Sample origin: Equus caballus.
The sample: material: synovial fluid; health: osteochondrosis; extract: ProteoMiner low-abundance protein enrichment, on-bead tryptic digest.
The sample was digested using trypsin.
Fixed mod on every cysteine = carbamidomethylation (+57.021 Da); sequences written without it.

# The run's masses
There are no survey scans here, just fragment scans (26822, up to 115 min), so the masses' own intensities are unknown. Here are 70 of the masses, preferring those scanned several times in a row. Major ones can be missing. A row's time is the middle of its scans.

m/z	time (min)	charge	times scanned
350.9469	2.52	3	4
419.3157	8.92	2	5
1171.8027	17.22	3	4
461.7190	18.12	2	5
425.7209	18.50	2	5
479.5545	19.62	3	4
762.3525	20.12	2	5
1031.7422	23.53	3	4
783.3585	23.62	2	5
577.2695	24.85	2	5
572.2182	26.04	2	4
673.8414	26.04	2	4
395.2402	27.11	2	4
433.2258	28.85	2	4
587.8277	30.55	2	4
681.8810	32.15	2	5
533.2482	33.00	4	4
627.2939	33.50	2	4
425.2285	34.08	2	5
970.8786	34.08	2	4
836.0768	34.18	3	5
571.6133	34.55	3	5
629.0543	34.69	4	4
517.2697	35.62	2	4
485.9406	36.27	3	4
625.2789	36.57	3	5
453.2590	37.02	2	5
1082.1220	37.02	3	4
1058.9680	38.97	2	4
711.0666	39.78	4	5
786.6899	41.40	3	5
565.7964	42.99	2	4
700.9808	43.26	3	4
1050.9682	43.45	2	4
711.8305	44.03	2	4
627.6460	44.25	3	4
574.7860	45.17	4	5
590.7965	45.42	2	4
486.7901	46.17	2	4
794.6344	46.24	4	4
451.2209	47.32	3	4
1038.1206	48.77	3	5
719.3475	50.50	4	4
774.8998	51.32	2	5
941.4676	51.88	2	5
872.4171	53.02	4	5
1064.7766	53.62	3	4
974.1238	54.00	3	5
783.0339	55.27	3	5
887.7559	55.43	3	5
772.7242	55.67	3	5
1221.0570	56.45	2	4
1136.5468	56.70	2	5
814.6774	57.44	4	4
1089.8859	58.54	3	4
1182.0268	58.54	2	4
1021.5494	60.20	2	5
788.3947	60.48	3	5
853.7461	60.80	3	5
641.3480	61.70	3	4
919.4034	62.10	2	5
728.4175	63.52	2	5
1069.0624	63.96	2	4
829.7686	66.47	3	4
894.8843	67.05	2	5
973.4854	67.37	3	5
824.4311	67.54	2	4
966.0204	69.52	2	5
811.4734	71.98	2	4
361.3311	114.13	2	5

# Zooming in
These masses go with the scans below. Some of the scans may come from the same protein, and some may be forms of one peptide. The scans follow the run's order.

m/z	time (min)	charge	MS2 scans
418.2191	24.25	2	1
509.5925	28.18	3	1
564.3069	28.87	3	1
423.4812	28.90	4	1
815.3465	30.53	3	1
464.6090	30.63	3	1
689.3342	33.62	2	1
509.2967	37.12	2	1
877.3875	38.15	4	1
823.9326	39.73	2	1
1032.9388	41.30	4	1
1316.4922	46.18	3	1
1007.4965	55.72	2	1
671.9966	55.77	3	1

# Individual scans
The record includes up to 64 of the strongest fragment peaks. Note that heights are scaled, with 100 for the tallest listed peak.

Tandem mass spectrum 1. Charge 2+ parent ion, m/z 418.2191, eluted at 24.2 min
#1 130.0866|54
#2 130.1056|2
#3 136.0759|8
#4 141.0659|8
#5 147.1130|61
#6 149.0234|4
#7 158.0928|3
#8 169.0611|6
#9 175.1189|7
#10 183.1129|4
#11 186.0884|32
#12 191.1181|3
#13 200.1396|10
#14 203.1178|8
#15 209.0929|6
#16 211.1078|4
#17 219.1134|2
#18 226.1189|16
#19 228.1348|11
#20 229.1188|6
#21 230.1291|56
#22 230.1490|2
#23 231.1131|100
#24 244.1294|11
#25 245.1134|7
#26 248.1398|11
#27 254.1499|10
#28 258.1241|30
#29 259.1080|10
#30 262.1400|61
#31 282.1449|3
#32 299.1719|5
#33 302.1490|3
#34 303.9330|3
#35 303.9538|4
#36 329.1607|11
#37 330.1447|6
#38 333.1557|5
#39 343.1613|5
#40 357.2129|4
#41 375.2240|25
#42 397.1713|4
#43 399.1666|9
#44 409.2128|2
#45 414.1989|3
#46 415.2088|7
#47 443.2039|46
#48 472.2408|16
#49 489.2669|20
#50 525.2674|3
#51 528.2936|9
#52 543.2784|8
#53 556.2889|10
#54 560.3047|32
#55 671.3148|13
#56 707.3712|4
Proposed sequence: QFANLDK
Chance of being right: 0.99
Interpreted peaks: y1-17 (130.0866), y1 (147.1130), int AN-28 (158.0928), int AN (186.0884), int FA-28 (191.1181), int NL-28 (200.1396), int FA (219.1134), int NL (228.1348), int LD (229.1188), y2-18 (244.1294), y2-17 (245.1134), a2 (248.1398), b2-18 (258.1241), b2-17 (259.1080), y2 (262.1400), int ANL (299.1719), b3-18 (329.1607), b3-17 (330.1447), int FAN (333.1557), int NLD (343.1613), y3-18 (357.2129), y3 (375.2240), precursor-18^2+ (409.2128), int ANLD (414.1989), b4-18 (443.2039), y4-17 (472.2408), y4 (489.2669), y5-17 (543.2784), b5-18 (556.2889), y5 (560.3047), b6-18 (671.3148), y6 (707.3712)

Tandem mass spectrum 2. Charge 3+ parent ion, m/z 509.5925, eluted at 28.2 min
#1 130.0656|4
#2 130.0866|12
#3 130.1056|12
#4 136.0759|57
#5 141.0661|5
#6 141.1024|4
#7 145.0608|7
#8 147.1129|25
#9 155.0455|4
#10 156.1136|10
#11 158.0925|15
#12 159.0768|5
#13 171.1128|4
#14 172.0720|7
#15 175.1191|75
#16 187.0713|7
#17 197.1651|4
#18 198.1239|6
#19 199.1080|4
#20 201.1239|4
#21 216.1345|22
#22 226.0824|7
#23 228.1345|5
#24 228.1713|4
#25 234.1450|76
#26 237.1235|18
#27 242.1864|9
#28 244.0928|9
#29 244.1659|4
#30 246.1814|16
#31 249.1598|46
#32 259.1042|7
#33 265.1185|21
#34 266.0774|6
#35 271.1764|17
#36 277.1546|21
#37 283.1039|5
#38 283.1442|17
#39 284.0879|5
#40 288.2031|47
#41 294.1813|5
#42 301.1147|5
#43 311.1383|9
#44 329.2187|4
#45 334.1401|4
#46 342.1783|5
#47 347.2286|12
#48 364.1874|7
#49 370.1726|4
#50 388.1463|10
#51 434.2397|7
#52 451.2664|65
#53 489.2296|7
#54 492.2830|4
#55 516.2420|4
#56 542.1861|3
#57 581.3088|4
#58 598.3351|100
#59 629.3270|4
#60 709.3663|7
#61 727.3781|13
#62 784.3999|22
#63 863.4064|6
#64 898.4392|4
Proposed sequence: IKSGNENGEFYLR
Chance of being right: 0.99
Interpreted peaks: imm Y (136.0759), int SG (145.0608), y1-17 (158.0925), int GE-28 (159.0768), int GN (172.0720), y1 (175.1191), int GE (187.0713), int KS-18 (198.1239), int KS (216.1345), int NE-18 (226.0824), b2 (242.1864), int NE (244.0928), int YL-28 (249.1598), int SGN (259.1042), y2-17 (271.1764), int YL (277.1546), int GNE-18 (283.1039), int FY-28 (283.1442), y2 (288.2031), int GNE (301.1147), int FY (311.1383), b3 (329.2187), int GEF (334.1401), int SGNE (388.1463), y3-17 (434.2397), y3 (451.2664), y4-17 (581.3088), y4 (598.3351), b6 (629.3270), y5-18 (709.3663), y5 (727.3781), y6 (784.3999), y7 (898.4392)

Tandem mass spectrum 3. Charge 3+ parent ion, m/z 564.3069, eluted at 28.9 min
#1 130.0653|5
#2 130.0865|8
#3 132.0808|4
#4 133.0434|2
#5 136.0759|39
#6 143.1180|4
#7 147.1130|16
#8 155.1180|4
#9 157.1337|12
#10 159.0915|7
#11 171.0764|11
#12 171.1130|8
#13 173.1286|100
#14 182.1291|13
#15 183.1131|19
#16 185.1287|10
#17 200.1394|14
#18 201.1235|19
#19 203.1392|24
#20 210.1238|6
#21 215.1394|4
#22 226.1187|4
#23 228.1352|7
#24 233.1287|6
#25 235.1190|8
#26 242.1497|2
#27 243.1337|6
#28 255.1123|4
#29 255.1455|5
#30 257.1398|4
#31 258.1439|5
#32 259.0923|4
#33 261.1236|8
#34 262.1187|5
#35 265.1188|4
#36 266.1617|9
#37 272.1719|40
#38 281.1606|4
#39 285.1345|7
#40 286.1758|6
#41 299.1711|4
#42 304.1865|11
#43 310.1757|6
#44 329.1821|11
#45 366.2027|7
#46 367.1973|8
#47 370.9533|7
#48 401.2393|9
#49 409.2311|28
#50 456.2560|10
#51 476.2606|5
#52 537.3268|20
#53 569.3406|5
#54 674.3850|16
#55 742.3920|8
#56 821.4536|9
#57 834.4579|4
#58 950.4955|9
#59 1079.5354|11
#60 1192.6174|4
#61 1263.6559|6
Proposed sequence: SLQVALEEFHKHPR
Chance of being right: 0.99
Interpreted peaks: int VA-28 (143.1180), int AL-28 (157.1337), int VA (171.1130), a2 (173.1286), b2-18 (183.1131), int AL (185.1287), int QV-28 (200.1394), b2 (201.1235), int LE-28 (215.1394), int QV (228.1352), int HP (235.1190), int LQ (242.1497), int LE (243.1337), y2-17 (255.1455), int FH-28 (257.1398), int EE (259.0923), int HK (266.1617), y2 (272.1719), int FH (285.1345), int QVA (299.1711), b3 (329.1821), y3 (409.2311), y4 (537.3268), y5 (674.3850), y6 (821.4536), y7 (950.4955), y8 (1079.5354), y9 (1192.6174), y10 (1263.6559)

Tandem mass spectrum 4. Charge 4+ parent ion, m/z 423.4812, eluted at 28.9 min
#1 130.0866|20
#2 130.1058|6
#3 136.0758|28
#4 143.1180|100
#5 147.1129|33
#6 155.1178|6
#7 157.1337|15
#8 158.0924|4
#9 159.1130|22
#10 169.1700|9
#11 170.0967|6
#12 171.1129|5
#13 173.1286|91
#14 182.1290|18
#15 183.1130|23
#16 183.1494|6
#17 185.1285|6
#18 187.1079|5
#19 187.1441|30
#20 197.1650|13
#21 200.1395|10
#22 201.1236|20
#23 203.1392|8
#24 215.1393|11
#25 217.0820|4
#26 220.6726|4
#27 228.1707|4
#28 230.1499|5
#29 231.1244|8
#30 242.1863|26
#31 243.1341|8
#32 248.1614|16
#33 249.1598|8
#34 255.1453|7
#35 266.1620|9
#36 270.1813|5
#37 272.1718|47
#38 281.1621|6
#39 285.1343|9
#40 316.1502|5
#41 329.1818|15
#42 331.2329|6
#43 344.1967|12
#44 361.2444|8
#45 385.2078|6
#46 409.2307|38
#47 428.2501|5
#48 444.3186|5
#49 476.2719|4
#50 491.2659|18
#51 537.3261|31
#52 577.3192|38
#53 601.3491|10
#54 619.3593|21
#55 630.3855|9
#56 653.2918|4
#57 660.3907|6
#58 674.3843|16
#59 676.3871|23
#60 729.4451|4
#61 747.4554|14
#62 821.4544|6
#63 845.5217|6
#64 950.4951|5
The same neutral mass as scan 3, in a different charge state and at about the same time. Shared peaks include that scan's b2, b3, y2, y3, y4, y5, y6 and y7.
Proposed sequence: SLQVALEEFHKHPR
Chance of being right: 0.99
Interpreted peaks: y1-17 (158.0924), a2 (173.1286), b2-18 (183.1130), b2 (201.1236), y2-17 (255.1453), y2 (272.1718), b3 (329.1818), y3 (409.2307), b4 (428.2501), y4 (537.3261), y5 (674.3843), y6 (821.4544), y7 (950.4951)

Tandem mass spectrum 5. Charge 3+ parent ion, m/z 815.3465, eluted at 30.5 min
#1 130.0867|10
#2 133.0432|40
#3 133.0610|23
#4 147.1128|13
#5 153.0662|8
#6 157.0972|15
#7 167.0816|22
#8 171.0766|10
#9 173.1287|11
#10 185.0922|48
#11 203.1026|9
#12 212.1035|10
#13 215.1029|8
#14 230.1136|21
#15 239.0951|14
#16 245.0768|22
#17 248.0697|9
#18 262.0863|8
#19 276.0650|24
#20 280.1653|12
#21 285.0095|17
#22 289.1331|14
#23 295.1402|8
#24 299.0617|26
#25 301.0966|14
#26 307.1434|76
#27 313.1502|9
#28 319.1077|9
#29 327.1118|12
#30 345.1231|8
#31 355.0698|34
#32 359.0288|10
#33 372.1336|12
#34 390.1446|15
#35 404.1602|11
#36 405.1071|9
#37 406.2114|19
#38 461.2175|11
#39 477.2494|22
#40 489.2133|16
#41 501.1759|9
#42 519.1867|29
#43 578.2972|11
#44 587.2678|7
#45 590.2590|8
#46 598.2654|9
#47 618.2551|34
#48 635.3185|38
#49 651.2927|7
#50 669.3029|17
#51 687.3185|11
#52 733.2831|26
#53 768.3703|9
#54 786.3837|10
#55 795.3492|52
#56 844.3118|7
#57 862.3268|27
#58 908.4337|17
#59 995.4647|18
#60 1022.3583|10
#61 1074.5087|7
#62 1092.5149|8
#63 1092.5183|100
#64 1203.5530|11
Proposed sequence: DCKDVDECTTQPSICGTAVCK
Chance of being right: 0.99
Interpreted peaks: y1-17 (130.0867), imm C(cam) (133.0432), y1 (147.1128), int PS-28 (157.0972), int PS-18 (167.0816), int PS (185.0922), int TT (203.1026), int TQ-18 (212.1035), int DV (215.1029), int TQ (230.1136), int DE (245.0768), a2 (248.0697), int CT (262.0863), b2 (276.0650), y2-18 (289.1331), int QPS-18 (295.1402), int CGT-18 (301.0966), y2 (307.1434), int QPS (313.1502), int CGT (319.1077), int CGTA (390.1446), b3 (404.1602), int DEC (405.1071), y3 (406.2114), y4 (477.2494), b4-18 (501.1759), b4 (519.1867), y5 (578.2972), a5 (590.2590), b5 (618.2551), y6 (635.3185), b6 (733.2831), y7 (795.3492), b7-18 (844.3118), b7 (862.3268), y8 (908.4337), y9 (995.4647), b8 (1022.3583), y10-18 (1074.5087), y10 (1092.5183), y11-17 (1203.5530)

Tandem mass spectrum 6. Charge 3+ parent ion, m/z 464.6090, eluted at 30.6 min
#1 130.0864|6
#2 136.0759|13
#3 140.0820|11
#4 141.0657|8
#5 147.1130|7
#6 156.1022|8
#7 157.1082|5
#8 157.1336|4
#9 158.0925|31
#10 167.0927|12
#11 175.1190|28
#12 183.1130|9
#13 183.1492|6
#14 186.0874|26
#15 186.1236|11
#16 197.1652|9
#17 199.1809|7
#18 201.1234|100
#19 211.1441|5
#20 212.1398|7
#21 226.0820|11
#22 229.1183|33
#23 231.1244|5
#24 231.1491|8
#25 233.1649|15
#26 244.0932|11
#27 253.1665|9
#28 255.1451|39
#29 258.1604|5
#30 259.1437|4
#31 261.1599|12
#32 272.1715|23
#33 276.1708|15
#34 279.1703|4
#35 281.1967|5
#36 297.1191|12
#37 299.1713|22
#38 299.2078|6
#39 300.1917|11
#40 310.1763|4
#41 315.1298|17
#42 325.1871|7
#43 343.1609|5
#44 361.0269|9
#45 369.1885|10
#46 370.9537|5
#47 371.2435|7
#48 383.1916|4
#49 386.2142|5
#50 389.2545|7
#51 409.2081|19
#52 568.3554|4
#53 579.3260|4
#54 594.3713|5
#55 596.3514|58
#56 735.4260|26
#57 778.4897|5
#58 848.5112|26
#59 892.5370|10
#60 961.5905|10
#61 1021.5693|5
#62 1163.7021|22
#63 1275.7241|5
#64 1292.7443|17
Proposed sequence: VENALIRPINPR
Chance of being right: 0.99
Interpreted peaks: y1-18 (157.1082), y1-17 (158.0925), y1 (175.1190), int PI-28 (183.1492), int NA (186.0874), a2 (201.1234), int PI (211.1441), int EN-18 (226.0820), b2 (229.1183), int EN (244.0932), y2-17 (255.1451), y2 (272.1715), int ENA-18 (297.1191), int NAL (299.1713), int ENA (315.1298), int PIN (325.1871), b3 (343.1609), y3-17 (369.1885), y3 (386.2142), y5-17 (579.3260), y5 (596.3514), y6-17 (735.4260), y7-17 (848.5112), y8-17 (961.5905), y10 (1163.7021), y11-17 (1275.7241), y11 (1292.7443)

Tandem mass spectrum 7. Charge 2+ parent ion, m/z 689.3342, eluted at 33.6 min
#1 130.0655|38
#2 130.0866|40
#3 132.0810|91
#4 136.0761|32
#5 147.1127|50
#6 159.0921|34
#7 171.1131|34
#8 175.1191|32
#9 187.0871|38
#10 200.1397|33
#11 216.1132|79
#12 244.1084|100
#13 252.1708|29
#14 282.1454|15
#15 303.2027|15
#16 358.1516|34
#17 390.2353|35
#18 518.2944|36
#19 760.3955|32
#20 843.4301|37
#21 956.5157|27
Proposed sequence: GWNLM[+15.9949]NQGASGVK
Chance of being right: 0.99
Interpreted peaks: y1-17 (130.0866), y1 (147.1127), imm W (159.0921), a2 (216.1132), b2 (244.1084), y3 (303.2027), b3 (358.1516), y4 (390.2353), y6 (518.2944), y8 (760.3955), y9-64 (843.4301), y10-64 (956.5157)

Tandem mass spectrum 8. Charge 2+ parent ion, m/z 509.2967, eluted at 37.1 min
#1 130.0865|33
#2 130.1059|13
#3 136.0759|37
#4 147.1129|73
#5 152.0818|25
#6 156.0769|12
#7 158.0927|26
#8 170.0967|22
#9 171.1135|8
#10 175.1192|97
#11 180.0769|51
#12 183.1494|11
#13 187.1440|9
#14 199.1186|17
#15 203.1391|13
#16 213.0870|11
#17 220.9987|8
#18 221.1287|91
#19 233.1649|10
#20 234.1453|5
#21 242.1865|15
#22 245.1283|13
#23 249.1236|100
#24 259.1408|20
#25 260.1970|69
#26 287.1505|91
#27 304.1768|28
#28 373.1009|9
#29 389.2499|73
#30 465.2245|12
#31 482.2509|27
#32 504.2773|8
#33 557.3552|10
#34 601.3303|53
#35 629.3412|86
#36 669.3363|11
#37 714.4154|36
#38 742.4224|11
Proposed sequence: FRLPDITR
Chance of being right: 0.99
Interpreted peaks: y1-17 (158.0927), y1 (175.1192), int PD (213.0870), y2-17 (259.1408), b2-17 (287.1505), b2 (304.1768), y3 (389.2499), y4 (504.2773), y5 (601.3303), b5 (629.3412), y6 (714.4154), b6 (742.4224)

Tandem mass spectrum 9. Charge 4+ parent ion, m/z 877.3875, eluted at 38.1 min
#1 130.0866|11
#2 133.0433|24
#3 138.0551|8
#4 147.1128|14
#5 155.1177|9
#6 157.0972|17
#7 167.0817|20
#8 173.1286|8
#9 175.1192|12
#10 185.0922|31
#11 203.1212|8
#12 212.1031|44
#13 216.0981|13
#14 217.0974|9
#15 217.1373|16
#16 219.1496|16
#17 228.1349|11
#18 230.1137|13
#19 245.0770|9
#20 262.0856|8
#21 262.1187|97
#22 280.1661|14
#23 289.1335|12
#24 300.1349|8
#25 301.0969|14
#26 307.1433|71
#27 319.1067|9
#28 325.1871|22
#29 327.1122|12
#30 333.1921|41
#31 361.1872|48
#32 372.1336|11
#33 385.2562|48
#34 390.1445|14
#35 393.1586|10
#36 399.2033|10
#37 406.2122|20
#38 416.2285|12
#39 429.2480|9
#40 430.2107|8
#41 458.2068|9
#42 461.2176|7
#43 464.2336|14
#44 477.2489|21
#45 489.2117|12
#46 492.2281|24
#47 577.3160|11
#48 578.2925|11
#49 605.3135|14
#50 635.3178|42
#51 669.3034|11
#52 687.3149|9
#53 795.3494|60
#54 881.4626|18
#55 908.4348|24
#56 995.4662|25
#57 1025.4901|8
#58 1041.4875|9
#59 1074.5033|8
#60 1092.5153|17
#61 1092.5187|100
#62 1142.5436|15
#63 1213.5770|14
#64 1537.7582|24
Compared with scan 5, this peptide measures about 1062.50 Da heavier. The peaks in common include scan 5's y3, y4, y5, y6, y7, y8, y9 and y10.
Proposed sequence: GGFVMLSNEKDCKDVDECTTQPSICGTAVCK
Chance of being right: 0.90
Interpreted peaks: y1-17 (130.0866), imm C(cam) (133.0433), y1 (147.1128), int PS-28 (157.0972), int PS-18 (167.0817), int PS (185.0922), int TQ-18 (212.1031), int TQ (230.1137), int DE (245.0770), int CT (262.0856), b3 (262.1187), y2-18 (289.1335), int CGT-18 (301.0969), y2 (307.1433), int CGT (319.1067), a4 (333.1921), b4 (361.1872), int CGTA (390.1445), y3 (406.2122), int PSIC (458.2068), a5 (464.2336), y4 (477.2489), b5 (492.2281), a6 (577.3160), y5 (578.2925), b6 (605.3135), y6 (635.3178), y7 (795.3494), y8 (908.4348), y9 (995.4662), y10-18 (1074.5033), y10 (1092.5187)

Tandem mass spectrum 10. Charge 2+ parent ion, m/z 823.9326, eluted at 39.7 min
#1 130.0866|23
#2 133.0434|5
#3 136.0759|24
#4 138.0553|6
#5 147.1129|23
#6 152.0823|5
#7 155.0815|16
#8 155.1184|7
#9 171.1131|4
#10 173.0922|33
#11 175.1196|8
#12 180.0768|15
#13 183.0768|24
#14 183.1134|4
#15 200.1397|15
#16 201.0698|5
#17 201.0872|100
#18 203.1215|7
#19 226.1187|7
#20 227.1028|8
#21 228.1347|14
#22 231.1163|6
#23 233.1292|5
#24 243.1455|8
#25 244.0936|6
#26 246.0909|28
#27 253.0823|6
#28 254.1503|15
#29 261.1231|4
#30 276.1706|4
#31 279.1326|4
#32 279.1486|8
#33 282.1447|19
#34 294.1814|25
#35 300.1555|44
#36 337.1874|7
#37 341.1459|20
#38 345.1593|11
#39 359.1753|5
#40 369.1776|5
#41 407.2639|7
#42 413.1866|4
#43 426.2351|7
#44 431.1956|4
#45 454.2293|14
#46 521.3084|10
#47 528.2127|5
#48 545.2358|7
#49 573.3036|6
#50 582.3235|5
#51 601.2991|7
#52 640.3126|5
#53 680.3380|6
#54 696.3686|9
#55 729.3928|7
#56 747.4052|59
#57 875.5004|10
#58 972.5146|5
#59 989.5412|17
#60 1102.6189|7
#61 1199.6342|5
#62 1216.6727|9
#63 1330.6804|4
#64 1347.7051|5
Proposed sequence: EAVMNINKPENLFK
Chance of being right: 0.99
Interpreted peaks: y1-17 (130.0866), y1 (147.1129), int AV (171.1131), a2 (173.0922), b2-18 (183.0768), int NI-28 (200.1397), b2 (201.0872), int VM-28 (203.1215), int PE (227.1028), int NI (228.1347), int VM (231.1163), int NK (243.1455), int EN (244.0936), int MN (246.0909), y2-18 (276.1706), b3-18 (282.1447), y2 (294.1814), b3 (300.1555), int PEN (341.1459), int VMN (345.1593), int MNI (359.1753), y3 (407.2639), b4-18 (413.1866), b4 (431.1956), int PENL (454.2293), y4 (521.3084), b5-17 (528.2127), b5 (545.2358), int PENLF (601.2991), b6-18 (640.3126), y6-18 (729.3928), y6 (747.4052), y7 (875.5004), y8-17 (972.5146), y8 (989.5412), y9 (1102.6189), y10-17 (1199.6342), y10 (1216.6727), y11-17 (1330.6804), y11 (1347.7051)

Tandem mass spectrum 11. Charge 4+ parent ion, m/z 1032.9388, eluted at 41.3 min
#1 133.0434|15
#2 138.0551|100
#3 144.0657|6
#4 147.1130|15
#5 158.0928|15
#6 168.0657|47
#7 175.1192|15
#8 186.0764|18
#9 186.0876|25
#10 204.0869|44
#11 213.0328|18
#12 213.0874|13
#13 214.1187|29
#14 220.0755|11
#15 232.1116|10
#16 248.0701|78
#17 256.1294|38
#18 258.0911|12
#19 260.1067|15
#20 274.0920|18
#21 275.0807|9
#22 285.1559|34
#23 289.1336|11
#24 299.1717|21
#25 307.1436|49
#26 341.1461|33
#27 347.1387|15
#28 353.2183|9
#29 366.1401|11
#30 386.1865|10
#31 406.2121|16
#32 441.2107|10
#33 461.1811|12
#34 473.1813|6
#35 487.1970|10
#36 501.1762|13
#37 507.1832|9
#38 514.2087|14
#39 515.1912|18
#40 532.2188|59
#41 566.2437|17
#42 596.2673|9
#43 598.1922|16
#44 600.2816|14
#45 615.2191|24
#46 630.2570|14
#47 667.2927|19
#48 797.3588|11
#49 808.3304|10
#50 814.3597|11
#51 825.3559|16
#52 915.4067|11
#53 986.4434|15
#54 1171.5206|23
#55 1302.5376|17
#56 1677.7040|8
Proposed sequence: SCVNAIPDQCNPLPCKEDGYM[+15.9949]SCKDGQATFTCVCK as its M+2 isotope
Chance of being right: 0.65
Other contenders: SCVNAIPDQCNP[+15.9949]LPCKEDGYMSCKDGQATFTCVCK as its M+2 isotope (confidence 0.10); SCVNAIPDQCNPLP[+15.9949]CKEDGYMSCKDGQATFTCVCK as its M+2 isotope (confidence 0.10)
The site of the modification is ambiguous.
Interpreted peaks for the first candidate: imm C(cam) (133.0434), y1 (147.1130), a2 (220.0755), b2 (248.0701), int VNA (285.1559), y2-18 (289.1336), int NAI (299.1717), y2 (307.1436), int PDQ (341.1461), b3 (347.1387), int PCK (386.1865), y3 (406.2121), b4 (461.1811), int PDQC (501.1762), b5-18 (514.2087), b5-17 (515.1912), b5 (532.2188), y4 (566.2437), int PDQCN (615.2191), int PCKED (630.2570), y5 (667.2927), y6 (814.3597), y7 (915.4067), y8 (986.4434), y10 (1171.5206)

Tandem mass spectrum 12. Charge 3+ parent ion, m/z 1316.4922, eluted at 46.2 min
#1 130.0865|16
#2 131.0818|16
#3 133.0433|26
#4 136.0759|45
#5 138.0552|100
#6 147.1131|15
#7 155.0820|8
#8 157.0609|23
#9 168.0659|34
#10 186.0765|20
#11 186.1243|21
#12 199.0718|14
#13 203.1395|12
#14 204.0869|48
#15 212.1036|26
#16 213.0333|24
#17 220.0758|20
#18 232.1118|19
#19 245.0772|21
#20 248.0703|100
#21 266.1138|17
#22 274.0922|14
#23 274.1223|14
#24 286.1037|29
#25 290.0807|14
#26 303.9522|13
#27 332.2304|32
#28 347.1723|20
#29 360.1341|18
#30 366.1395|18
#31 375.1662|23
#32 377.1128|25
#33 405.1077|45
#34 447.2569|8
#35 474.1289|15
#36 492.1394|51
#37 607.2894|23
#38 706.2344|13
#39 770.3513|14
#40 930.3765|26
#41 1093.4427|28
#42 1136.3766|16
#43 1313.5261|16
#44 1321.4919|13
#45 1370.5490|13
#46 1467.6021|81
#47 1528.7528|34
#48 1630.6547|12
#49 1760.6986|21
Proposed sequence: SCEDVDECSENM[+15.9949]CAQLCVNYPGGYYCYCDGKK
Chance of being right: 0.90
Interpreted peaks: y1-17 (130.0865), imm C(cam) (133.0433), imm Y (136.0759), y1 (147.1131), int PG (155.0820), int GK (186.1243), int PGG (212.1036), a2 (220.0758), int ED (245.0772), b2 (248.0703), int LC (274.1223), int CE (290.0807), y3 (332.2304), int CAQ (360.1341), int NYP (375.1662), b3 (377.1128), int CED (405.1077), y4 (447.2569), b4-18 (474.1289), b4 (492.1394), y5 (607.2894), b6 (706.2344), y6 (770.3513), y7 (930.3765), y8 (1093.4427), y10 (1313.5261), y11 (1370.5490), y12 (1467.6021), y13 (1630.6547)

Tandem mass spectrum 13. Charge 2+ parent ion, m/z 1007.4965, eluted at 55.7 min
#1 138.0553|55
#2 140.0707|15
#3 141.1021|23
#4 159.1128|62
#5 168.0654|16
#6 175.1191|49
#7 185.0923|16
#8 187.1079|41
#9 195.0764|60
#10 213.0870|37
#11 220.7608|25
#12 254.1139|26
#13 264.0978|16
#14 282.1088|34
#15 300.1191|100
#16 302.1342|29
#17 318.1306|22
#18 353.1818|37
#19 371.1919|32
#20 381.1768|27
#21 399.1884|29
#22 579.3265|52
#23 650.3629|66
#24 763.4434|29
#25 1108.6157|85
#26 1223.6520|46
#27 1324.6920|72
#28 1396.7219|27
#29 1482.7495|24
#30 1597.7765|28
Proposed sequence: ETSVDSATDTPFLAGTFVR
Chance of being right: 0.99
Interpreted peaks: int SV-28 (159.1128), y1 (175.1191), int SV (187.1079), b2-18 (213.0870), b3-18 (300.1191), int SVD (302.1342), b3 (318.1306), b4-18 (399.1884), y5 (579.3265), y6 (650.3629), y7 (763.4434), y10 (1108.6157), y11 (1223.6520), y12 (1324.6920), y14 (1482.7495), y15 (1597.7765)

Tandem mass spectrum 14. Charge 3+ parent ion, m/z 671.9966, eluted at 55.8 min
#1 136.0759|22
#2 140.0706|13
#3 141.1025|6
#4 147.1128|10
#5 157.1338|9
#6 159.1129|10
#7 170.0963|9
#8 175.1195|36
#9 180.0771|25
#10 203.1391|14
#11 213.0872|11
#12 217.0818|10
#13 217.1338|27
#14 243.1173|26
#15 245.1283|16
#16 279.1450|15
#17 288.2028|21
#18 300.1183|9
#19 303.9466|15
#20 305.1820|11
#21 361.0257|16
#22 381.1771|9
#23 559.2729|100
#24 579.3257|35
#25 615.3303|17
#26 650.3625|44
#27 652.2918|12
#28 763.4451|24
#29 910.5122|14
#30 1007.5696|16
Same neutral mass as scan 13, in a different charge state and at about the same time. Recurring here: scan 13's y1, y5, y6 and y7.
Proposed sequence: ETSVDSATDTPFLAGTFVR
Chance of being right: 0.90
Interpreted peaks: y1 (175.1195), b2-18 (213.0872), b3-18 (300.1183), y5 (579.3257), y6 (650.3625), y7 (763.4451), y8 (910.5122), y9 (1007.5696)

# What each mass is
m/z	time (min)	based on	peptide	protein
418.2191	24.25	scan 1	QFANLDK	PROS1
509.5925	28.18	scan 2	IKSGNENGEFYLR	EFEMP1
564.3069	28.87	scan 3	SLQVALEEFHKHPR	Retinoic acid receptor responder protein 2 (A0A9L0TU46)
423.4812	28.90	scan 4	SLQVALEEFHKHPR	Retinoic acid receptor responder protein 2 (A0A9L0TU46)
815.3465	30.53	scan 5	DCKDVDECTTQPSICGTAVCK	PROS1
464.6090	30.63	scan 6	VENALIRPINPR	PROS1
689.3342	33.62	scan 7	GWNLM[+15.9949]NQGASGVK	PROS1
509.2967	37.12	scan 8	FRLPDITR	PROS1
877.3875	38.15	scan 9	GGFVMLSNEKDCKDVDECTTQPSICGTAVCK	PROS1
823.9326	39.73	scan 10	EAVMNINKPENLFK	PROS1
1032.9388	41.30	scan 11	SCVNAIPDQCNPLPCKEDGYM[+15.9949]SCKDGQATFTCVCK as its M+2 isotope (site uncertain)	PROS1
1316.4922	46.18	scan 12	SCEDVDECSENM[+15.9949]CAQLCVNYPGGYYCYCDGKK	PROS1
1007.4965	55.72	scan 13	ETSVDSATDTPFLAGTFVR	Retinoic acid receptor responder protein 2 (A0A9L0TU46)
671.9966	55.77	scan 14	ETSVDSATDTPFLAGTFVR	Retinoic acid receptor responder protein 2 (A0A9L0TU46)

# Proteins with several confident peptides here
- Scans 1, 5, 6, 7, 8, 9, 10, 11 and 12: 9 peptides of Vitamin K-dependent protein S (PROS1, A0A3Q2HAN3). These scans cover residues 349-383, 425-455, 477-508, 552-559, 639-652, 671-682, 689-701 and 839-845 of its 912 residues.
- Scans 3, 4, 13 and 14: 2 peptides of Retinoic acid receptor responder protein 2 (A0A9L0TU46). These scans cover residues 29-42 and 49-67 of its 194 residues.